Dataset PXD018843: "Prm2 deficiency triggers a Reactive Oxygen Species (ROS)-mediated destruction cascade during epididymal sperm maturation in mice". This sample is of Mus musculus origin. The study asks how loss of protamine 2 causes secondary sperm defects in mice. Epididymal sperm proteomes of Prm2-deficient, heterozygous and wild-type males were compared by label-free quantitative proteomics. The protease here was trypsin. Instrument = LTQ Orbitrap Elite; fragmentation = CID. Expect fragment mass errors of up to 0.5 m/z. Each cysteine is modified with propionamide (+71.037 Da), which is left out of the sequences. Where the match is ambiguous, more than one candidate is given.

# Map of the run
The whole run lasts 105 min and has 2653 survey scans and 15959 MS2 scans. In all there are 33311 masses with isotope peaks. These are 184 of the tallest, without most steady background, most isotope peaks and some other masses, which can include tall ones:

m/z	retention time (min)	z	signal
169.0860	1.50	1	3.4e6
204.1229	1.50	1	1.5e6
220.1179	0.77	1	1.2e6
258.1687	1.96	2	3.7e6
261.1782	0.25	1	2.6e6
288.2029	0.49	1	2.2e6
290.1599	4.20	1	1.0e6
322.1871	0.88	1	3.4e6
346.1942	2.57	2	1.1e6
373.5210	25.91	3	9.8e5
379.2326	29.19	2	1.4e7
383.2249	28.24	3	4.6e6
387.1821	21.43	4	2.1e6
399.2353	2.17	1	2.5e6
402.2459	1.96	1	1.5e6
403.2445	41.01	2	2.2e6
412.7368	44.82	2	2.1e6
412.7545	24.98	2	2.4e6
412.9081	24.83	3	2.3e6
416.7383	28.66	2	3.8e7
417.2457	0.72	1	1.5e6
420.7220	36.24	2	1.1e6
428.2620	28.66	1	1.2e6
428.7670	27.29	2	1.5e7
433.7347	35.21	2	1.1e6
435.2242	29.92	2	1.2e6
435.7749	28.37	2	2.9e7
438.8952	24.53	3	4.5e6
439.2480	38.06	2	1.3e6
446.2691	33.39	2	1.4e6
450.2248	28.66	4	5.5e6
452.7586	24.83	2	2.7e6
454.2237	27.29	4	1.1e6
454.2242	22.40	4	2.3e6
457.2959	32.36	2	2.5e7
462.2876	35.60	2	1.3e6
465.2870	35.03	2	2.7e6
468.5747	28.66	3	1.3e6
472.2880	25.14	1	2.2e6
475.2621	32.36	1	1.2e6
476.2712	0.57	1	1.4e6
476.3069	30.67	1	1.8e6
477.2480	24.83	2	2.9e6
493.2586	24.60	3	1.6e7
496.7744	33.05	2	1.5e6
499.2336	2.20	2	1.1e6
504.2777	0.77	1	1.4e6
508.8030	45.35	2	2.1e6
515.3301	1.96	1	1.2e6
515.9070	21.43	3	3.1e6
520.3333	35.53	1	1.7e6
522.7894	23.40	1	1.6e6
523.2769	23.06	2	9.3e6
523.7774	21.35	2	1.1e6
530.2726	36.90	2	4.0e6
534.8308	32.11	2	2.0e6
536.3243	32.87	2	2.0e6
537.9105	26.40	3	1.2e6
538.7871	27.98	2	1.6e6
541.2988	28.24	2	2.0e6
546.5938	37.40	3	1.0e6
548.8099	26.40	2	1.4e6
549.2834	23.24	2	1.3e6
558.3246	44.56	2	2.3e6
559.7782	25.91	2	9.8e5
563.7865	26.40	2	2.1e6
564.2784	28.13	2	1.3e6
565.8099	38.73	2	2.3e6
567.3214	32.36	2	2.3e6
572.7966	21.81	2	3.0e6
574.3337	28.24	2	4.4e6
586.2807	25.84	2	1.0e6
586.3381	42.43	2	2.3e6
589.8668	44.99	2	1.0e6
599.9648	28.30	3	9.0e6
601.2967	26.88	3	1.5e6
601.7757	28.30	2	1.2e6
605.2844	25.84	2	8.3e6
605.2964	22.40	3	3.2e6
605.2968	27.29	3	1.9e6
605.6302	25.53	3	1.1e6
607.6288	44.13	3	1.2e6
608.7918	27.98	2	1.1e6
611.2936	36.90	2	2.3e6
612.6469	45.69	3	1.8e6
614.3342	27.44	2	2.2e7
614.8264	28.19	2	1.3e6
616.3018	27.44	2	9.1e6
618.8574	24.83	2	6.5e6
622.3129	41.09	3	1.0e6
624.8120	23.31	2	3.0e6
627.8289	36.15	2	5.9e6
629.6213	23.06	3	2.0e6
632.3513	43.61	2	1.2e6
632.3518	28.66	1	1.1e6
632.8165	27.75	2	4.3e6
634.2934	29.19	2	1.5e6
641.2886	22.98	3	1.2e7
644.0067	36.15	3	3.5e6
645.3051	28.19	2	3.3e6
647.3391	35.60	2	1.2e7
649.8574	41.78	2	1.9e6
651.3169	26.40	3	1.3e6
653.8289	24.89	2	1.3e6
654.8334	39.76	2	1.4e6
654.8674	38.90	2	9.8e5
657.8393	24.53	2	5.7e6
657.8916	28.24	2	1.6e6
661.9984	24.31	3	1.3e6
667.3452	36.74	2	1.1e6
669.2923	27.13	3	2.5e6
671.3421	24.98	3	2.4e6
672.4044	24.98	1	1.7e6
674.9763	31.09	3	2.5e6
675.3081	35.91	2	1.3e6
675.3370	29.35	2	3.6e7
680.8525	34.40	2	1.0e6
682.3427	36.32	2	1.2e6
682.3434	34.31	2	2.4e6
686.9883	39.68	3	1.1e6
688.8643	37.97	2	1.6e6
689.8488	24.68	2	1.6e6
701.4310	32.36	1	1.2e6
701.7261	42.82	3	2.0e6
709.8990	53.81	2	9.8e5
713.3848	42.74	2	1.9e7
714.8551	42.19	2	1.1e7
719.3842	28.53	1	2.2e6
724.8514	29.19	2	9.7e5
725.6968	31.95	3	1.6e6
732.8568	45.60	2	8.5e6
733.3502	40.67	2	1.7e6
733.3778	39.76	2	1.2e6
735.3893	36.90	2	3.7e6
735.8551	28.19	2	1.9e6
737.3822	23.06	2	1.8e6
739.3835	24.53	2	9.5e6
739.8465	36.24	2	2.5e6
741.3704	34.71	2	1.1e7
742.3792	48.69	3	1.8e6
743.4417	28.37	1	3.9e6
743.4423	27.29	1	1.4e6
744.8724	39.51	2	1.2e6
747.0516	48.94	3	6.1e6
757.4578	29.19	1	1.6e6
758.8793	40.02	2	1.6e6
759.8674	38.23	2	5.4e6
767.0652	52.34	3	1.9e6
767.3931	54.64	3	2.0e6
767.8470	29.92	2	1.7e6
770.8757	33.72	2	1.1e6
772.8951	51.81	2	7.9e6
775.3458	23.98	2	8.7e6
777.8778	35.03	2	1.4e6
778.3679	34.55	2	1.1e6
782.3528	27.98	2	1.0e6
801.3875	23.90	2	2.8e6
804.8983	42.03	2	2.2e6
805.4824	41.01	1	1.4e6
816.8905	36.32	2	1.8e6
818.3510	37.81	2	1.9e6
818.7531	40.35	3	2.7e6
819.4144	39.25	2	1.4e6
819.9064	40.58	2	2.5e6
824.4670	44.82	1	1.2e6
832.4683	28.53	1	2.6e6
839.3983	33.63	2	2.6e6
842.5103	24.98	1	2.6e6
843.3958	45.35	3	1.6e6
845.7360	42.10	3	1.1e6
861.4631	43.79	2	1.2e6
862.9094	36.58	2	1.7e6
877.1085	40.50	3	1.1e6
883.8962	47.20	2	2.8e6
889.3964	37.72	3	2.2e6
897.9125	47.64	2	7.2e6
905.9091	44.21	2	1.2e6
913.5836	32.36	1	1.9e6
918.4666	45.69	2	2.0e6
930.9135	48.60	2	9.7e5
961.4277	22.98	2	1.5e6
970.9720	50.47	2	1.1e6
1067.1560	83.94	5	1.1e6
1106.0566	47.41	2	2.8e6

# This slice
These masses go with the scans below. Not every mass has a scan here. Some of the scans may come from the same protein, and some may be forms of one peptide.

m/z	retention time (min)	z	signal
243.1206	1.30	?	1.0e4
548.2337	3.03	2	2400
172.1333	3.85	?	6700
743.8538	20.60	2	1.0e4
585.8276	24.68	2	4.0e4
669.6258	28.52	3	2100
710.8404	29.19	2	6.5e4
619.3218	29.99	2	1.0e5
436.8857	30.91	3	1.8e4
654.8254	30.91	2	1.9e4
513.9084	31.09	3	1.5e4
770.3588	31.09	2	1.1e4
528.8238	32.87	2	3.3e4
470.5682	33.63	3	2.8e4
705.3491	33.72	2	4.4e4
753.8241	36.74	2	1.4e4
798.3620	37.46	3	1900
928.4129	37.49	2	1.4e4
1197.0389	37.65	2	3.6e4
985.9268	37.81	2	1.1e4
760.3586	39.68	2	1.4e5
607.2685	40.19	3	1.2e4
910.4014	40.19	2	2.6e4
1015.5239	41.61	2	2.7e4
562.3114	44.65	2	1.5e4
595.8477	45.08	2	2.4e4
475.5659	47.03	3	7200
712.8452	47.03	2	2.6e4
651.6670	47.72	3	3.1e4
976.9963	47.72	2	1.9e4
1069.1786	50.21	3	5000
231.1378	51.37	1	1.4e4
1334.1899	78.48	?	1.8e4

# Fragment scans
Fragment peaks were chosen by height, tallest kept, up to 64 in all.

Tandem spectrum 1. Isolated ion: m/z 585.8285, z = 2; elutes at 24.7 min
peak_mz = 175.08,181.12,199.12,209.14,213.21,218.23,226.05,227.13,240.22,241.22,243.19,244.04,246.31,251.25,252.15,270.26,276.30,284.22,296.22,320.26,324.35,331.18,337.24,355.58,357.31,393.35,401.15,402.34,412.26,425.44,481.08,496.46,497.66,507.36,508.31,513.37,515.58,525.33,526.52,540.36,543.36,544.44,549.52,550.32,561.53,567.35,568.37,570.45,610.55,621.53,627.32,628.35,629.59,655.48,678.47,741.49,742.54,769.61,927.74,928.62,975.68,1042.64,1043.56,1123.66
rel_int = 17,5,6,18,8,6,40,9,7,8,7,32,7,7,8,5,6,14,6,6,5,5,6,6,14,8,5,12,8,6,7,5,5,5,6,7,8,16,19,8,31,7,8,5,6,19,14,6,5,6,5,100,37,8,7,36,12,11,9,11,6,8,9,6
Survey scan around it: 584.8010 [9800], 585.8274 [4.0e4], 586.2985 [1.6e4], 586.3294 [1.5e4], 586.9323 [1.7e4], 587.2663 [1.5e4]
Leading candidate: KDSVIPENIR (firm)
From: Ciliary microtubule inner protein 4 (Cimip4, Q9D9J2)
Identified fragments: {"y1": 175.08, "b2-H2O": 226.05, "b2": 244.04, "y2-H2O": 270.26, "b3": 331.18, "y3": 402.34, "b4-H2O": 412.26, "b5-H2O": 525.33, "b5": 543.36, "b5 iso1": 544.44, "y5": 628.35, "y6": 741.49, "y6 iso1": 742.54, "b7": 769.61, "y8": 927.74, "y9": 1042.64}

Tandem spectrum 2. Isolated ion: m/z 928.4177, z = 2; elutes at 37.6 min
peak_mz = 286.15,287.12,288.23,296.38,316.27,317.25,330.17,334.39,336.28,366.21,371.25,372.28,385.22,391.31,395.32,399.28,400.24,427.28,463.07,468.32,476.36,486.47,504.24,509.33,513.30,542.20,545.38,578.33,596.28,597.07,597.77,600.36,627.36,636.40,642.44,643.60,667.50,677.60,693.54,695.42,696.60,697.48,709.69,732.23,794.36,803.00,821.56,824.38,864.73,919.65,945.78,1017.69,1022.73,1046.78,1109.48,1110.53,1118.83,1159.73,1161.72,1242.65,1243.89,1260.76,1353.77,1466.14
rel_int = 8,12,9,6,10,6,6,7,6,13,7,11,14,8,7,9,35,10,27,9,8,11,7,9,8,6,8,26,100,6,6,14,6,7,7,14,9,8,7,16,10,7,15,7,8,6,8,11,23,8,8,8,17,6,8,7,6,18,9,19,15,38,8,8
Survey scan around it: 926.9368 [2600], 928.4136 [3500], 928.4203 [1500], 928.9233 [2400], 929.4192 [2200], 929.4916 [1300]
Leading candidate: DSTSLDQSPTDIPVHED (firm)
From: Sperm acrosome membrane-associated protein 1 (Spaca1, Q9DA48)
Identified fragments: {"b3-H2O": 286.15, "b4": 391.31, "y3": 400.24, "a5": 476.36, "b5-H2O": 486.47, "b5": 504.24, "y5-H2O": 578.33, "y5": 596.28, "y6": 709.69, "y7": 824.38, "p-H2O(2+)": 919.65, "y9": 1022.73, "y10": 1109.48, "y10 iso1": 1110.53, "b12-H2O": 1242.65, "b12": 1260.76}

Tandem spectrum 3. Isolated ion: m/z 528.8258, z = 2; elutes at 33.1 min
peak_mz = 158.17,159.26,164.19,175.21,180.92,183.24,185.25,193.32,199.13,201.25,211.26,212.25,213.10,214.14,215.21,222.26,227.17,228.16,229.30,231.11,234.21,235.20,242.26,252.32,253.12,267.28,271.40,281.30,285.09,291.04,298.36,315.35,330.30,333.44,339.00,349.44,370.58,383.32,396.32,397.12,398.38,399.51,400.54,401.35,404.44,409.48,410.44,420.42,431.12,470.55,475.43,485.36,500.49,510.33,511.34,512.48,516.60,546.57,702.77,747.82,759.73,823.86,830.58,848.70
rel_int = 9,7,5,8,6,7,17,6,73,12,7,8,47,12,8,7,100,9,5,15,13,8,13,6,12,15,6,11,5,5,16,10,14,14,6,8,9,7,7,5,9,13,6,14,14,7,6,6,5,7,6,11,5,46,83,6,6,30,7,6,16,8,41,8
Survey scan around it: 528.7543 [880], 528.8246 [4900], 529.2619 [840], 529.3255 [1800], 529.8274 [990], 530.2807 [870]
Leading candidate: LLAGGVAAAVSK (firm)
From: ADP/ATP translocase 4 (Slc25a31, Q3V132)
Identified fragments: {"a2": 199.13, "b2": 227.17, "y2": 234.21, "b3": 298.36, "y3-H2O": 315.35, "y3": 333.44, "y4": 404.44, "y5": 475.43, "b6": 511.34, "b6 iso1": 512.48, "y6": 546.57, "y9": 759.73, "y10": 830.58}

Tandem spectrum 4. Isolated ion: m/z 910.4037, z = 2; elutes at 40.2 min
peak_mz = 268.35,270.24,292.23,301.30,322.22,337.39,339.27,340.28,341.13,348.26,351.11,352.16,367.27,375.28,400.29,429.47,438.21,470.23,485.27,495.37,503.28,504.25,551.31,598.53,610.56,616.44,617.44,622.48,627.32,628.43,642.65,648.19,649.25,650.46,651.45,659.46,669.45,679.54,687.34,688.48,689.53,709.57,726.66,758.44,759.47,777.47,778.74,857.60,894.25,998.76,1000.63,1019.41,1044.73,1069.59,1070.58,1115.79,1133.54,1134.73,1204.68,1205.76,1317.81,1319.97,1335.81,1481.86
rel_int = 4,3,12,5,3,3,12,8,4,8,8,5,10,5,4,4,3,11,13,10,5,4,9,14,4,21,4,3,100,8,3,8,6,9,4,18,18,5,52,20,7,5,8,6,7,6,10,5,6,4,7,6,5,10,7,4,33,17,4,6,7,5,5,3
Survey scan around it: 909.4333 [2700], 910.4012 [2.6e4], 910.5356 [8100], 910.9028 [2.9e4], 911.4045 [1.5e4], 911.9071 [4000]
Leading candidate: HSDYLAPM(+15.99)IQYHVDD (firm)
From: Ciliary microtubule associated protein 1B (Cimap1b, A0A5F8MPV5)
Identified fragments: {"b3-H2O": 322.22, "y3": 348.26, "y4 or b4-H2O": 485.27, "b4": 503.28, "b5-H2O": 598.53, "b5": 616.44, "b5 iso1": 617.44, "y5": 648.19, "y11-H2O(2+)": 650.46, "a6 or y11(2+)": 659.46, "b6-H2O": 669.45, "b6": 687.34, "b6 iso1": 688.48, "y6-H2O": 758.44, "y6-NH3": 759.47, "y8-NH3": 1019.41, "b9": 1044.73, "y9": 1133.54, "y9 iso1": 1134.73, "y10": 1204.68, "b11": 1335.81}

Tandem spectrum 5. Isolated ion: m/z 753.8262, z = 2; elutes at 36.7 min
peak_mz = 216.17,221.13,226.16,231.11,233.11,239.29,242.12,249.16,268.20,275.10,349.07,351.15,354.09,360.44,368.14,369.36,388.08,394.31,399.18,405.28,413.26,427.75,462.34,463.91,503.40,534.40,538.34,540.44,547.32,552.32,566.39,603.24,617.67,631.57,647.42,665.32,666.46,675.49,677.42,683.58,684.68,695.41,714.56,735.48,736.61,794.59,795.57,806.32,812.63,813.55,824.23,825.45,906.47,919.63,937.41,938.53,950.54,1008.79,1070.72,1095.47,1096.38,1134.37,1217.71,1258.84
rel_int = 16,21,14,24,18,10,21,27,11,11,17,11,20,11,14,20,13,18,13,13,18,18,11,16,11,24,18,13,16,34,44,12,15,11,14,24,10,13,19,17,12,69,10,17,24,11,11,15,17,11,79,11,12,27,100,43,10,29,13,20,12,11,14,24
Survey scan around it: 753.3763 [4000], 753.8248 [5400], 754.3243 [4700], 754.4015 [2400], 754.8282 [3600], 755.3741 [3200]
Leading candidate: FTYSALEEEM(+15.99)DR (firm)
From: Heme oxygenase 2 (Hmox2, O70252)
Identified fragments: {"a2": 221.13, "b2-H2O": 231.11, "b2": 249.16, "b3-H2O": 394.31, "b5-H2O": 552.32, "y4": 566.39, "b6-H2O": 665.32, "b6-H2O iso1": 666.46, "y5-H2O": 677.42, "b6": 683.58, "y5": 695.41, "b7-H2O": 794.59, "b7": 812.63, "b7 iso1": 813.55, "y6": 824.23, "y7": 937.41, "y7 iso1": 938.53, "b9": 1070.72, "y9": 1095.47, "y9 iso1": 1096.38, "b10": 1217.71}

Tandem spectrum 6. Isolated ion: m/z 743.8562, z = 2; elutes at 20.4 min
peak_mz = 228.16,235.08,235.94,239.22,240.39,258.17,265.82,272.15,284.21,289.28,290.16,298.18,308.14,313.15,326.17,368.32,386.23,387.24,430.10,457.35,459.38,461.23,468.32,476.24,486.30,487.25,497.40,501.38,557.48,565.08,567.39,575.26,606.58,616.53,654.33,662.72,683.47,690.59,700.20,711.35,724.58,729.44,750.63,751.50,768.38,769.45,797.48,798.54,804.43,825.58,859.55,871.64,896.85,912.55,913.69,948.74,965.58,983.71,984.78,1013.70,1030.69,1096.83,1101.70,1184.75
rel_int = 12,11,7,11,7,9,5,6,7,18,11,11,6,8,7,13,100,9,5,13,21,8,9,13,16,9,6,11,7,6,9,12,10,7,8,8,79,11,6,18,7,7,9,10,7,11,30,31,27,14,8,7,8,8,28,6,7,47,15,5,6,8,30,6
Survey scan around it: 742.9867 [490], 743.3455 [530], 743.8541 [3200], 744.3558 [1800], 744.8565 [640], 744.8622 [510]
Leading candidate: TSDSLADNPEAPAAK (firm)
From: Spermatogenesis associated 3 (Spata3, A0A2I3BR17)
Identified fragments: {"y3-NH3": 272.15, "y3": 289.28, "y4-H2O": 368.32, "y4": 386.23, "y4 iso1": 387.24, "y5": 457.35, "a5": 476.24, "b5-H2O": 486.30, "b6-H2O": 557.48, "b6": 575.26, "y7": 683.47, "b7": 690.59, "y8": 797.48, "b8": 804.43, "y9": 912.55, "y10-H2O": 965.58, "y10": 983.71, "y10 iso1": 984.78, "b10": 1030.69, "y11": 1096.83, "b11": 1101.70}

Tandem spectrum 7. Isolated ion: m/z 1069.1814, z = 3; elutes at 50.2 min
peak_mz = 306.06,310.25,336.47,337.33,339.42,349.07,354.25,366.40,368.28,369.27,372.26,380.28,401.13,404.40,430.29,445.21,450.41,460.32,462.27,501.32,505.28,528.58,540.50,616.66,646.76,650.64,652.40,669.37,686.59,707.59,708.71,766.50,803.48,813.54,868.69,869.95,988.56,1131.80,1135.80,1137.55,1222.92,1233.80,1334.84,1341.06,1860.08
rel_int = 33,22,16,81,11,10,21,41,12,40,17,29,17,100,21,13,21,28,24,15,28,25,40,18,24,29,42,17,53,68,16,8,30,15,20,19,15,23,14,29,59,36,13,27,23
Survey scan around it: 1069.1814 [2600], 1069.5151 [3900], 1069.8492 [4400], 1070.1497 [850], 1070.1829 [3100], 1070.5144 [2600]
Leading candidate: unknown

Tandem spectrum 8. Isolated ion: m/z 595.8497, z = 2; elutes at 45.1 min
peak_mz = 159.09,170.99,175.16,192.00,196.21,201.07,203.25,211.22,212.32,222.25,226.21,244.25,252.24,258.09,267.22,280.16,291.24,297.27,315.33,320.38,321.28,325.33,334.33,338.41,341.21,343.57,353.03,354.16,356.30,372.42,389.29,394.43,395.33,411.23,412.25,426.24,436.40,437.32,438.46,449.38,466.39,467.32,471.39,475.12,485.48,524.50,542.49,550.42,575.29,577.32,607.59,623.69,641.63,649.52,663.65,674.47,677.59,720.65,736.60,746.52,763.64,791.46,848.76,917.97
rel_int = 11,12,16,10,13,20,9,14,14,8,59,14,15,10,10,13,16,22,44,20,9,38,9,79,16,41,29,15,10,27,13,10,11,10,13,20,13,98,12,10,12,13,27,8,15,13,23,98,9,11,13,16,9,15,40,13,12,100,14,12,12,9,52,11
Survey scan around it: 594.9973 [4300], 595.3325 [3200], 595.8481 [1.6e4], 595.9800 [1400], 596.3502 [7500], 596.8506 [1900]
Leading candidate: GVSVQGIIVYR (firm)
From: ADP/ATP translocase 4 (Slc25a31, Q3V132)
Identified fragments: {"y1": 175.16, "b3-H2O": 226.21, "b3": 244.25, "a4": 315.33, "y2-H2O": 320.38, "b4-H2O": 325.33, "y2": 338.41, "b4": 343.57, "y3": 437.32, "y3 iso1": 438.46, "b5": 471.39, "y4": 550.42, "b7": 641.63, "y5": 663.65, "y6": 720.65, "b8-H2O": 736.60, "y7": 848.76}

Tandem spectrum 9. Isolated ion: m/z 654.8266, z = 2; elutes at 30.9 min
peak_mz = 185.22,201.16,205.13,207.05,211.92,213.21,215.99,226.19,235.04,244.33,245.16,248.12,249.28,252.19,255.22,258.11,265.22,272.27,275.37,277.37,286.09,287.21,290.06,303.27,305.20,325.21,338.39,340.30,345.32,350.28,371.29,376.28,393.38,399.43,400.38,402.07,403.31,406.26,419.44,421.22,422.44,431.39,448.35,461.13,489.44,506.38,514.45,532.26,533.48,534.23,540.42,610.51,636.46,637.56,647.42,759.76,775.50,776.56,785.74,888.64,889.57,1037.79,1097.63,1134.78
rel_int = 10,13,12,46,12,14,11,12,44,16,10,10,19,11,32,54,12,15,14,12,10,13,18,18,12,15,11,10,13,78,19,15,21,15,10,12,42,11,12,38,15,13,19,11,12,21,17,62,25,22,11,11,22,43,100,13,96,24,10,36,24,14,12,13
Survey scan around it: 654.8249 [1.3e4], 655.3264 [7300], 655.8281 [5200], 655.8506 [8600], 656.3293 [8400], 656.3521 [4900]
Leading candidate: YADALKDEIDR (firm)
From: 1700080O16Rik protein (Magea14, Q9D9G4)
Identified fragments: {"a2": 207.05, "b2": 235.04, "y2-H2O": 272.27, "y2": 290.06, "b3": 350.28, "a4": 393.38, "y3": 403.31, "b4": 421.22, "y4": 532.26, "y5": 647.42, "y6": 775.50, "y6 iso1": 776.56, "y7": 888.64, "y7 iso1": 889.57, "b10": 1134.78}

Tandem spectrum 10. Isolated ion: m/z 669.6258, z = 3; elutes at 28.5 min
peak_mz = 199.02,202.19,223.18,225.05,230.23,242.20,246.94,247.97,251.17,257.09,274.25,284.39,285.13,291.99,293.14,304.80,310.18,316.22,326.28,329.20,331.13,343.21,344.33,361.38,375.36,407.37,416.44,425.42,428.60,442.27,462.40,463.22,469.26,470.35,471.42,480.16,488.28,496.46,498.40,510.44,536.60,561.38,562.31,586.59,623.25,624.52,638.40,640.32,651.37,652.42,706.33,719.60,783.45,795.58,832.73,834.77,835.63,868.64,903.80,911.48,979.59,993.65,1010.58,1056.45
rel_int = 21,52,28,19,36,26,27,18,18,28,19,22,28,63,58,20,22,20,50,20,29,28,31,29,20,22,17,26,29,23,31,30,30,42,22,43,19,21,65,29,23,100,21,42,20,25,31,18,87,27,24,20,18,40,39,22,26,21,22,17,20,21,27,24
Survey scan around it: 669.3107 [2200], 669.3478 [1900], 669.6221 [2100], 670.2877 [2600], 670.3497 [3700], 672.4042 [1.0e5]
Leading candidate: no reliable match

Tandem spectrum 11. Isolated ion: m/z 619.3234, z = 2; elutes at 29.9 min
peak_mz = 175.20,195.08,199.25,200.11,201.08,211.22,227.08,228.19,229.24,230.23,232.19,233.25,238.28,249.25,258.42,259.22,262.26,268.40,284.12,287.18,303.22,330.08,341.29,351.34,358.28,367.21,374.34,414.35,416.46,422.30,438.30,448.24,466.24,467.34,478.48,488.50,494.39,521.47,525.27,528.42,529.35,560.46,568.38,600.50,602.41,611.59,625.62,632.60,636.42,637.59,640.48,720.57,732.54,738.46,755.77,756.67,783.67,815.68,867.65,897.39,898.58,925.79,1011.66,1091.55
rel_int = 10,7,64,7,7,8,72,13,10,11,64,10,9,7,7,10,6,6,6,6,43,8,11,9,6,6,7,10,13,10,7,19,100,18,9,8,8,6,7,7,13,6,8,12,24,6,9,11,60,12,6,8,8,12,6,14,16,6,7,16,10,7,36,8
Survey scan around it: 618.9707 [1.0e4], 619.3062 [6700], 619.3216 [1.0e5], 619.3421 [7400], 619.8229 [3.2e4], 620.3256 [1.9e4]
Leading candidate: ILNNM(+15.99)GLYAGR (firm)
From: 1700080O16Rik protein (Magea14, Q9D9G4)
Identified fragments: {"y1": 175.20, "a2": 199.25, "b2": 227.08, "y2": 232.19, "y3": 303.22, "b3": 341.29, "b4-NH3": 438.30, "y4-H2O": 448.24, "y4": 466.24, "y4 iso1": 467.34, "b5": 602.41, "y6": 636.42, "y6 iso1": 637.59, "y8": 897.39, "y8 iso1": 898.58, "y9": 1011.66}

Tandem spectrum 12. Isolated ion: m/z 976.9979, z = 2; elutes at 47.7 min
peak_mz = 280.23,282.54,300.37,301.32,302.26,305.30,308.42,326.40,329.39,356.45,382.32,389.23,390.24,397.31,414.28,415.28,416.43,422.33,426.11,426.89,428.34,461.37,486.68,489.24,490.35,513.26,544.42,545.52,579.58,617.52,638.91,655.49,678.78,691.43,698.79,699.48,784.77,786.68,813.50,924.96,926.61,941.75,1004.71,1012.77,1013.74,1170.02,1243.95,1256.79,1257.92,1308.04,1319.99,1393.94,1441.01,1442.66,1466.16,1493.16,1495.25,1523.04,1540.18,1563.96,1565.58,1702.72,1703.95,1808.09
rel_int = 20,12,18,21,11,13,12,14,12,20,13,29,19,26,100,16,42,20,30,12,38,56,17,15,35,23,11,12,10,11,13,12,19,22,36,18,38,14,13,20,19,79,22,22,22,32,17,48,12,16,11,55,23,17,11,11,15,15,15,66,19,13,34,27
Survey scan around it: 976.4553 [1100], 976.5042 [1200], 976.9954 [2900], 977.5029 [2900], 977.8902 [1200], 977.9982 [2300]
Leading candidate: IHYVGQNEPELLVAHAY (firm)
From: Heme oxygenase 2 (Hmox2, O70252)
Identified fragments: {"b3": 414.28, "b3 iso1": 415.28, "y4": 461.37, "b4": 513.26, "y6-H2O": 655.49, "b6": 698.79, "y7": 786.68, "b8": 941.75, "y9": 1012.77, "b12": 1393.94, "y13": 1441.01, "b13": 1493.16, "y14-NH3": 1523.04, "y14": 1540.18, "b14": 1563.96}

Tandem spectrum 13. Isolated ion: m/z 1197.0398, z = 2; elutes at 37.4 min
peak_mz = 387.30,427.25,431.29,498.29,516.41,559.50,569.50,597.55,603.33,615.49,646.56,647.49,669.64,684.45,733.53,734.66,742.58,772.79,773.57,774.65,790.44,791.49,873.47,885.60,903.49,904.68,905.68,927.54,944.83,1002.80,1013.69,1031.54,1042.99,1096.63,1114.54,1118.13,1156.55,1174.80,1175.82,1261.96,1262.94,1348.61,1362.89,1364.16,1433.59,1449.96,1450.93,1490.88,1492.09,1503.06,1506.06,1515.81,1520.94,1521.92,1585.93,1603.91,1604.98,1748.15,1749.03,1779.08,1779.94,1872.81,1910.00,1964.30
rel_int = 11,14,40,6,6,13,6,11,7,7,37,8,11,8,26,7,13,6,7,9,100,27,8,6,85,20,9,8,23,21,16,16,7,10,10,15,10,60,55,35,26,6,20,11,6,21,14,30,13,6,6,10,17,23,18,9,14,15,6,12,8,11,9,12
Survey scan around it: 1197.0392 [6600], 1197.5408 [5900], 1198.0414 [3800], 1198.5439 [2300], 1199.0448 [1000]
Leading candidate: DLEAGEEEASTSGDVLGSSQGAQR (firm)
From: 1700080O16Rik protein (Magea14, Q9D9G4)
Identified fragments: {"y4": 431.29, "y5": 559.50, "b6-H2O": 597.55, "b6": 615.49, "y6": 646.56, "y6 iso1": 647.49, "y7": 733.53, "y7 iso1": 734.66, "y8-NH3": 773.57, "y8": 790.44, "y8 iso1": 791.49, "b8": 873.47, "y9-H2O": 885.60, "y9": 903.49, "y9 iso1": 904.68, "b9-NH3": 927.54, "b9": 944.83, "y10": 1002.80, "b10-H2O": 1013.69, "b10": 1031.54, "b11-H2O": 1114.54, "y12": 1174.80, "y12 iso1": 1175.82, "y13": 1261.96, "y13 iso1": 1262.94, "y14": 1362.89, "y15": 1449.96, "y15 iso1": 1450.93, "b15": 1490.88, "y16-H2O": 1503.06, "y16": 1520.94, "b16-H2O": 1585.93, "b16": 1603.91, "b18": 1748.15, "b18 iso1": 1749.03, "y18": 1779.08, "y18 iso1": 1779.94}

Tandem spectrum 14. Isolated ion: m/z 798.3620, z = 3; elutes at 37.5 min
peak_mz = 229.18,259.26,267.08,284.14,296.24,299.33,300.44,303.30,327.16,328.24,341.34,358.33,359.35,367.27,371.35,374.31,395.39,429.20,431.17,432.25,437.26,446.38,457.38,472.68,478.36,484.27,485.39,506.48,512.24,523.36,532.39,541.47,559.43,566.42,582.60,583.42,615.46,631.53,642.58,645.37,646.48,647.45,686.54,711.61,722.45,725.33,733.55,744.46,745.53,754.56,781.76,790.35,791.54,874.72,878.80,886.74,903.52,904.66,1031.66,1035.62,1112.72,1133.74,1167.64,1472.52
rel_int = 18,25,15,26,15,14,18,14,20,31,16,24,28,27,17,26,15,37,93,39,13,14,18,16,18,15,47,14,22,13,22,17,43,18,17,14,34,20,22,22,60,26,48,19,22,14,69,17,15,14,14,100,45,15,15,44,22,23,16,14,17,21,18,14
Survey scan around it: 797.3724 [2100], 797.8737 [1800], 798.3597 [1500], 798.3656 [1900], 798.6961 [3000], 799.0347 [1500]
Same neutral mass as scan 13, in a different charge state and at about the same time. Recurring here: that scan's b6, b10, y4, y5, y6, y7, y8 and y9.
Leading candidate: DLEAGEEEASTSGDVLGSSQGAQR (firm)
From: 1700080O16Rik protein (Magea14, Q9D9G4)
Identified fragments: {"b2": 229.18, "y2": 303.30, "b3": 358.33, "y7(2+)": 367.27, "y3": 374.31, "b4": 429.20, "y4": 431.17, "y5-H2O": 541.47, "y5": 559.43, "b6": 615.46, "y13(2+)": 631.53, "y6": 646.48, "y6 iso1": 647.45, "y15(2+)": 725.33, "y7": 733.55, "b7": 744.46, "y8": 790.35, "y8 iso1": 791.54, "b18(2+)": 874.72, "y9": 903.52, "b10": 1031.66}

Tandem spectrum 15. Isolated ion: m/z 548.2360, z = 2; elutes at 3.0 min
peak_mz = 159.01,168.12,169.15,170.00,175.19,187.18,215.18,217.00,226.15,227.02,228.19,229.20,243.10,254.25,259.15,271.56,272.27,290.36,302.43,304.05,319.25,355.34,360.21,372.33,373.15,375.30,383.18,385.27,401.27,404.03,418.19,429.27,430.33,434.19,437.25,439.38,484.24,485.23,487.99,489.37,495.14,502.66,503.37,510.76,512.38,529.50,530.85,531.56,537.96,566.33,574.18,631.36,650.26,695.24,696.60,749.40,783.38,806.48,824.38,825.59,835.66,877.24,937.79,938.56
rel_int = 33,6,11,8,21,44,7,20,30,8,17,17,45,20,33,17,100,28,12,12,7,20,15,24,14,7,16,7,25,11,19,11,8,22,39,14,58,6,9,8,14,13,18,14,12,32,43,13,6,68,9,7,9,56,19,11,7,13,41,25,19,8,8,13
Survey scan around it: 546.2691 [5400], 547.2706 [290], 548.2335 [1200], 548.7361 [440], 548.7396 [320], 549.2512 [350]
Against scan 5, this peptide measures about 411.18 Da lighter. Shared peaks include that scan's y4, y5 and y6. Shifted by that mass: scan 5's b6 to 272.27 (b3 here), b7 to 401.27 (b4 here), b10 to 806.48 (b7 here).
Leading candidate: SALEEEM(+15.99)DR (firm)
From: Heme oxygenase 2 (Hmox2, O70252)
Identified fragments: {"b2": 159.01, "y1": 175.19, "b3-H2O": 254.25, "b3": 272.27, "y2": 290.36, "b4-H2O": 383.18, "b4": 401.27, "y3": 437.25, "b5-H2O": 512.38, "y4": 566.33, "a6": 631.36, "y5": 695.24, "b7": 806.48, "y6": 824.38}

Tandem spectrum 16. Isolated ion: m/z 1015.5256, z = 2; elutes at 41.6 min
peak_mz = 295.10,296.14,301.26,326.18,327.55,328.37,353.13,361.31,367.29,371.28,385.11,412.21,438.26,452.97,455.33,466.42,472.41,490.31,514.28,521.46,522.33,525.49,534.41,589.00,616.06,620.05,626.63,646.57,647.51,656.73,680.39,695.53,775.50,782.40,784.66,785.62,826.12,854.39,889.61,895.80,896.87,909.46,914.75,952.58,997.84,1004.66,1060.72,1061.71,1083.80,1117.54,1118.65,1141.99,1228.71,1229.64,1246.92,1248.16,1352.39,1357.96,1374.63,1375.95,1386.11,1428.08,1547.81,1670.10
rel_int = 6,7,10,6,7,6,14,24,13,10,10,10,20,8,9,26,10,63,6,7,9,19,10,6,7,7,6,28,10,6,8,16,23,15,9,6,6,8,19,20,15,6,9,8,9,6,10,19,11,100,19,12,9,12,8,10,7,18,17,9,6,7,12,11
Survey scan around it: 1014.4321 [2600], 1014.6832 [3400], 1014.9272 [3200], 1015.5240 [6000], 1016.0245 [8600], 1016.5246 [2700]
Leading candidate: GILTVTAQEGGNNEGVETIK (firm)
From: Mitochondria-eating protein (Spata18, Q0P557)
Identified fragments: {"y3": 361.31, "b4-H2O": 367.29, "b4": 385.11, "b5-H2O": 466.42, "y4-H2O": 472.41, "y4": 490.31, "y6": 646.57, "y6 iso1": 647.51, "y7": 775.50, "b8": 784.66, "y8": 889.61, "b10-H2O": 952.58, "y10": 1060.72, "y11": 1117.54, "y11 iso1": 1118.65, "y12-H2O": 1228.71, "y12-NH3": 1229.64, "y13": 1374.63, "b17": 1670.10}

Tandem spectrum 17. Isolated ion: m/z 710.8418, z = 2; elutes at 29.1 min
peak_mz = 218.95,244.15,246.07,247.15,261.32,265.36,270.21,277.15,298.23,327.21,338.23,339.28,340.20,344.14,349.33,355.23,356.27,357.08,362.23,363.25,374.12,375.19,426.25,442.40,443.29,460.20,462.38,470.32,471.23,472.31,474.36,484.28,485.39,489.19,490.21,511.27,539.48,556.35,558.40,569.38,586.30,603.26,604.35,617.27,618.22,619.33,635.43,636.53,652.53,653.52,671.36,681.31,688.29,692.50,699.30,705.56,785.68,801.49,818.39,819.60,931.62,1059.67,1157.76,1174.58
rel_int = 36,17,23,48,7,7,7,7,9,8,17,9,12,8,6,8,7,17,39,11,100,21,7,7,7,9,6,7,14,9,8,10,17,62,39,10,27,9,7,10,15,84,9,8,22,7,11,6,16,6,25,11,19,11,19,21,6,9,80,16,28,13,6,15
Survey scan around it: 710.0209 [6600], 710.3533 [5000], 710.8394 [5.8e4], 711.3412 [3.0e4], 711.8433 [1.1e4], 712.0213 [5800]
Leading candidate: M(+15.99)VDQLISEDQAR (firm)
From: Ciliary microtubule inner protein 4 (Cimip4, Q9D9J2)
Identified fragments: {"a2": 218.95, "y2": 246.07, "b2": 247.15, "b3-H2O": 344.14, "b3": 362.23, "b3 iso1": 363.25, "y3": 374.12, "y3 iso1": 375.19, "a4": 462.38, "y4-H2O": 471.23, "y4": 489.19, "b5-NH3": 586.30, "b5": 603.26, "b5 iso1": 604.35, "y5": 618.22, "y5 iso1": 619.33, "y6-NH3 or a6": 688.29, "b6-NH3": 699.30, "y6": 705.56, "y7": 818.39, "y8": 931.62, "y9": 1059.67, "y10": 1174.58}

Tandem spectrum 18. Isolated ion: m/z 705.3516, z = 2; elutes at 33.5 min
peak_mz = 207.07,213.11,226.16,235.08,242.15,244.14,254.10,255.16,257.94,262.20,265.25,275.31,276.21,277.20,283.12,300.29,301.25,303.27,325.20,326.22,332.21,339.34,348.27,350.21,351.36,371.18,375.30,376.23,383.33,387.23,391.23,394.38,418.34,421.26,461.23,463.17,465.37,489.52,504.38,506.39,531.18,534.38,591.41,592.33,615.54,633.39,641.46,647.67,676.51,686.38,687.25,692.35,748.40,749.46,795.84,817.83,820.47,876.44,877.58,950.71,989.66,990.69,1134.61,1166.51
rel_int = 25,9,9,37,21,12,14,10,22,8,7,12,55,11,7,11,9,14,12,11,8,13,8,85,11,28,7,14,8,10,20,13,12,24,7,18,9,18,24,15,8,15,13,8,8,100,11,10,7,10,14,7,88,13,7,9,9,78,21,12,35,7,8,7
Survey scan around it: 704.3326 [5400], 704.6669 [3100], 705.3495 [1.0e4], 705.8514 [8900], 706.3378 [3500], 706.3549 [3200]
Relative to scan 9, this peptide measures about 101.05 Da heavier. Shared peaks include that scan's b2, b3, b4 and b10. Moved by the same mass: scan 9's y2 to 391.23 (y3 here), y3 to 504.38 (y4 here), y4 to 633.39 (y5 here), y5 to 748.40 (y6 here), y6 to 876.44 (y7 here).
Leading candidate: YADALKDEIDRT (firm)
From: 1700080O16Rik protein (Magea14, Q9D9G4)
Identified fragments: {"b2": 235.08, "y2": 276.21, "b3-H2O": 332.21, "b3": 350.21, "b3 iso1": 351.36, "y3": 391.23, "b4": 421.26, "y4": 504.38, "a5": 506.39, "y9(2+)": 531.18, "b5": 534.38, "y5": 633.39, "y6": 748.40, "y6 iso1": 749.46, "y7": 876.44, "y7 iso1": 877.58, "y8": 989.66, "y8 iso1": 990.69, "b10": 1134.61}

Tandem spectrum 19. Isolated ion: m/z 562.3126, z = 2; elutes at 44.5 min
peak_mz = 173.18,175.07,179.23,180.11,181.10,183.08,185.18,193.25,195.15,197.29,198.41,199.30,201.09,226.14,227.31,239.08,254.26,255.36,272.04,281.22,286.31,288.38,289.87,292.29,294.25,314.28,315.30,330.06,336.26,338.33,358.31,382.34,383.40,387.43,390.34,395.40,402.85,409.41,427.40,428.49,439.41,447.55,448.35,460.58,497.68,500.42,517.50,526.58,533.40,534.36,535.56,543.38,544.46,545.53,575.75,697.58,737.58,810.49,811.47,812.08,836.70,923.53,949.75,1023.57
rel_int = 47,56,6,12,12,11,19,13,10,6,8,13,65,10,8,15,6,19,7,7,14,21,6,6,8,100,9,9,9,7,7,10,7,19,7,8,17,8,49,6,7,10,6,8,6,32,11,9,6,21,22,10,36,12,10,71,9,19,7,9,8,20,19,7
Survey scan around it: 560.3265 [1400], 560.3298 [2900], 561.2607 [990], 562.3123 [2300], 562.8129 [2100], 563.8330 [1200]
Leading candidate: AEILYM(+15.99)VIR (firm)
From: 1700080O16Rik protein (Magea14, Q9D9G4)
Identified fragments: {"a2": 173.18, "y1": 175.07, "b2-H2O": 183.08, "b2": 201.09, "a3": 286.31, "y2": 288.38, "b3": 314.28, "y3": 387.43, "b4-H2O": 409.41, "b4": 427.40, "b4 iso1": 428.49, "y4": 534.36, "y5": 697.58, "b6": 737.58, "y6": 810.49, "y6 iso1": 811.47, "b7": 836.70, "y7": 923.53, "b8": 949.75}

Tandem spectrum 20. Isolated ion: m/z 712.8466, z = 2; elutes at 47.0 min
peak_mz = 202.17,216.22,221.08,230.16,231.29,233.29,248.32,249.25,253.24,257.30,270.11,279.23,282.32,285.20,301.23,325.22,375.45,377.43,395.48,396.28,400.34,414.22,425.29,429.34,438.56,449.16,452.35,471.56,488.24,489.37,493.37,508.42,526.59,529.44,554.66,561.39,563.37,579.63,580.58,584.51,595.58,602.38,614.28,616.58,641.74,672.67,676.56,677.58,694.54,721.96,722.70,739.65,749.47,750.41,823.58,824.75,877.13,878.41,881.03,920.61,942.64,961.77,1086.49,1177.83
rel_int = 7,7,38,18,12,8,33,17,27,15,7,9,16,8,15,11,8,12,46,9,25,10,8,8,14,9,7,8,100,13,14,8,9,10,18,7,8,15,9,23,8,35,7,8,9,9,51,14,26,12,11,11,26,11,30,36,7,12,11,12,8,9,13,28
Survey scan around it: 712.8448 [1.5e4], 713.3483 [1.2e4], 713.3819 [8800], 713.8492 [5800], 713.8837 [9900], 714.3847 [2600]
Leading candidate: GYEDHFPAIFTK (firm)
From: 1700080O16Rik protein (Magea14, Q9D9G4)
Identified fragments: {"b2": 221.08, "y2": 248.32, "b6(2+)": 375.45, "y3": 395.48, "y4": 508.42, "y5-H2O": 561.39, "y5": 579.63, "b5": 602.38, "y6": 676.56, "y6 iso1": 677.58, "b6": 749.47, "b6 iso1": 750.41, "y7": 823.58, "y8-H2O": 942.64}

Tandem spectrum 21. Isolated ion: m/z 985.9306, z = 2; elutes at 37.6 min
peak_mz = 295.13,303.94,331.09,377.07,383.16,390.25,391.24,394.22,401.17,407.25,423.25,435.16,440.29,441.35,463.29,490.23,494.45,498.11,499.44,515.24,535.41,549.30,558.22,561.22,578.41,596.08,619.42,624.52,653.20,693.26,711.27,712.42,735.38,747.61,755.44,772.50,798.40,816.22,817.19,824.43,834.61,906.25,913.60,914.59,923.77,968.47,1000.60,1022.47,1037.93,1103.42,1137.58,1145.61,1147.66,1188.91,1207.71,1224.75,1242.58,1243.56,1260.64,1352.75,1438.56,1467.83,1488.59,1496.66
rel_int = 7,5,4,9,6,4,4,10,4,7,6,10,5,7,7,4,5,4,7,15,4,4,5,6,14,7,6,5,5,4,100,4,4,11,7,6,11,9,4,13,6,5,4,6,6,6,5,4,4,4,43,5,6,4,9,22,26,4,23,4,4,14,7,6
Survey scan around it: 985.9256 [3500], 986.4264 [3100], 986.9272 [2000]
Compared with scan 2, this peptide measures about 115.03 Da heavier. Recurring here: scan 2's b12. Shifted by that mass: scan 2's b5 to 619.42 (b6 here), y3 to 515.24 (y4 here), y5 to 711.27 (y6 here), y6 to 824.43 (y7 here), y9 to 1137.58 (y10 here).
Leading candidate: DSTSLDQSPTDIPVHEDD (firm)
From: Sperm acrosome membrane-associated protein 1 (Spaca1, Q9DA48)
Identified fragments: {"y4": 515.24, "b6": 619.42, "y6-H2O": 693.26, "y6": 711.27, "y6 iso1": 712.42, "b7": 747.61, "b8-H2O": 816.22, "b8-H2O iso1": 817.19, "y7": 824.43, "b9-H2O": 913.60, "b9-NH3": 914.59, "y9-H2O": 1022.47, "y10": 1137.58, "b11": 1147.66, "y11": 1224.75, "b12-H2O": 1242.58, "b12": 1260.64, "y12": 1352.75, "y13": 1467.83}

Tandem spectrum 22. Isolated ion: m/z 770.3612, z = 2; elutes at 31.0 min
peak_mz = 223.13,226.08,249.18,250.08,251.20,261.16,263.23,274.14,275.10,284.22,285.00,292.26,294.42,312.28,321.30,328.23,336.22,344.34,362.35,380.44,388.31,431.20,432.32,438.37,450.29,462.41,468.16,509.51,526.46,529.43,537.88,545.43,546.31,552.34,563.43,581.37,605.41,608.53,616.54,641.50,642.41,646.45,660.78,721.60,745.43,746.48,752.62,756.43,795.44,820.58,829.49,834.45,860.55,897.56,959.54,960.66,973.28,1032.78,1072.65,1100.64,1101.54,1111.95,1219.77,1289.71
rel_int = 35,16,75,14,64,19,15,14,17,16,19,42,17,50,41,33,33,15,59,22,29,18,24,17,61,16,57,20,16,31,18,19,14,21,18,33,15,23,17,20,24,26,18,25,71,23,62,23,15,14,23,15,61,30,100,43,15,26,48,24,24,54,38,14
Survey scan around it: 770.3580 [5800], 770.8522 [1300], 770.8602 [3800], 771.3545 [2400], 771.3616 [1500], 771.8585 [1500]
Leading candidate: HLEEHVDVLM(+15.99)TSN (firm)
From: 26S proteasome non-ATPase regulatory subunit 14 (Psmd14, O35593)
Identified fragments: {"a2": 223.13, "b2": 251.20, "y3": 321.30, "b3-H2O": 362.35, "b3": 380.44, "y4": 468.16, "b4": 509.51, "y5-H2O": 563.43, "y5": 581.37, "b5": 646.45, "b6": 745.43, "b6 iso1": 746.48, "y7": 795.44, "b7": 860.55, "b8": 959.54, "b8 iso1": 960.66, "b9": 1072.65, "b10": 1219.77, "y11": 1289.71}

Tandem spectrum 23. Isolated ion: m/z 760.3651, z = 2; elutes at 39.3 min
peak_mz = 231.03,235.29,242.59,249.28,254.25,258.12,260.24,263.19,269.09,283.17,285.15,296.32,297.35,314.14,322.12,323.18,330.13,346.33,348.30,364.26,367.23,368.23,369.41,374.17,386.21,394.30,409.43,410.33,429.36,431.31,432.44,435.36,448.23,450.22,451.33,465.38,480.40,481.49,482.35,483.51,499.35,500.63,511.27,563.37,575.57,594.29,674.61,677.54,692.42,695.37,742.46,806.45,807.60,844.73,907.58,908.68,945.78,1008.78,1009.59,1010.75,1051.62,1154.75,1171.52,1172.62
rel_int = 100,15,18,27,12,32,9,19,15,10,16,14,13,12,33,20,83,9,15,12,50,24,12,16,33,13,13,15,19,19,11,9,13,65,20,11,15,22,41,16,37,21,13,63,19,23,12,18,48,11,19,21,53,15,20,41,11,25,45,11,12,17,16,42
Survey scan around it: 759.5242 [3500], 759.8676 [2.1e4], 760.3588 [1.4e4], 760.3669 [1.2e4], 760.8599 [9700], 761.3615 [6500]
Leading candidate: FTVYTTN(+0.98)ELQM(+15.99)R (fair) or FTVYTTNELQM(+15.99)R via the M+1 peak (speculative)
From: Sperm acrosome membrane-associated protein 1 (Spaca1, Q9DA48)
Identified fragments under the best match: {"b2": 249.28, "y2": 322.12, "b3-H2O": 330.13, "b3": 348.30, "y3": 450.22, "y3 iso1": 451.33, "b4": 511.27, "y4": 563.37, "b5-H2O": 594.29, "y5": 692.42, "b6-H2O": 695.37, "y6": 807.60, "y7": 908.68, "y8": 1009.59, "y8 iso1": 1010.75, "y9": 1172.62}

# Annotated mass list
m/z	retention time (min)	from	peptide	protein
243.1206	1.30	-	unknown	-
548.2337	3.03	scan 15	SALEEEM(+15.99)DR	Hmox2
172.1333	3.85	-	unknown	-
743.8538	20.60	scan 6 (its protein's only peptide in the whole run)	TSDSLADNPEAPAAK	Spata3 (rests on one peptide)
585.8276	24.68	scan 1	KDSVIPENIR	Cimip4
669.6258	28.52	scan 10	unknown	-
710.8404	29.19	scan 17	M(+15.99)VDQLISEDQAR	Cimip4
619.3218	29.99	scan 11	ILNNM(+15.99)GLYAGR	Magea14
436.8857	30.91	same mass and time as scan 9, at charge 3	YADALKDEIDR	Magea14
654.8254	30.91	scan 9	YADALKDEIDR	Magea14
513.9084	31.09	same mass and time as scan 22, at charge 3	HLEEHVDVLM(+15.99)TSN	Psmd14
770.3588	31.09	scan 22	HLEEHVDVLM(+15.99)TSN	Psmd14
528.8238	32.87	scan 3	LLAGGVAAAVSK	Slc25a31
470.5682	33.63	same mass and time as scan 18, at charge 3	YADALKDEIDRT	Magea14
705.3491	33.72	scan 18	YADALKDEIDRT	Magea14
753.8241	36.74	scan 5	FTYSALEEEM(+15.99)DR	Hmox2
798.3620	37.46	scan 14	DLEAGEEEASTSGDVLGSSQGAQR	Magea14
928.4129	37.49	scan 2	DSTSLDQSPTDIPVHED	Spaca1
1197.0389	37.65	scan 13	DLEAGEEEASTSGDVLGSSQGAQR	Magea14
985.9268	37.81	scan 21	DSTSLDQSPTDIPVHEDD	Spaca1
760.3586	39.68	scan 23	FTVYTTN(+0.98)ELQM(+15.99)R (uncertain)	Spaca1
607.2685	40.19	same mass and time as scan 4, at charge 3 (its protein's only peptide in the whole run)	HSDYLAPM(+15.99)IQYHVDD	Cimap1b (rests on one peptide)
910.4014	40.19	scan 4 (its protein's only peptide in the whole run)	HSDYLAPM(+15.99)IQYHVDD	Cimap1b (rests on one peptide)
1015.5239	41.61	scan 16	GILTVTAQEGGNNEGVETIK	Spata18
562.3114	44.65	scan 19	AEILYM(+15.99)VIR	Magea14
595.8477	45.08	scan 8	GVSVQGIIVYR	Slc25a31
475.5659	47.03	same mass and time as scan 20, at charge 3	GYEDHFPAIFTK	Magea14
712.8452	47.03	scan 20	GYEDHFPAIFTK	Magea14
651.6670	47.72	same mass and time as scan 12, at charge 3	IHYVGQNEPELLVAHAY	Hmox2
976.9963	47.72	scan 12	IHYVGQNEPELLVAHAY	Hmox2
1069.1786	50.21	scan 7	unknown	-
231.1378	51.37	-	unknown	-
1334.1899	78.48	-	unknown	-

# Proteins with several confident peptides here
- Scans 1 and 17: 2 peptides of Ciliary microtubule inner protein 4 (Cimip4, Q9D9J2). These scans cover residues 126-135 and 142-153 of its 266 residues.
- Scans 2, 21 and 23: 3 peptides of Sperm acrosome membrane-associated protein 1 (Spaca1, Q9DA48). These scans cover residues 207-218 and 281-298 of its 305 residues.
- Scans 3 and 8: 2 peptides of ADP/ATP translocase 4 (Slc25a31, Q3V132). These scans cover residues 25-36 and 191-201 of its 320 residues.
- Scans 5, 12 and 15: 3 peptides of Heme oxygenase 2 (Hmox2, O70252). These scans cover residues 75-86 and 137-153 of its 315 residues.
- Scans 9, 11, 13, 14, 18, 19 and 20: 6 peptides of 1700080O16Rik protein (Magea14, Q9D9G4). These scans cover residues 23-46, 101-121, 192-202 and 273-284 of its 284 residues.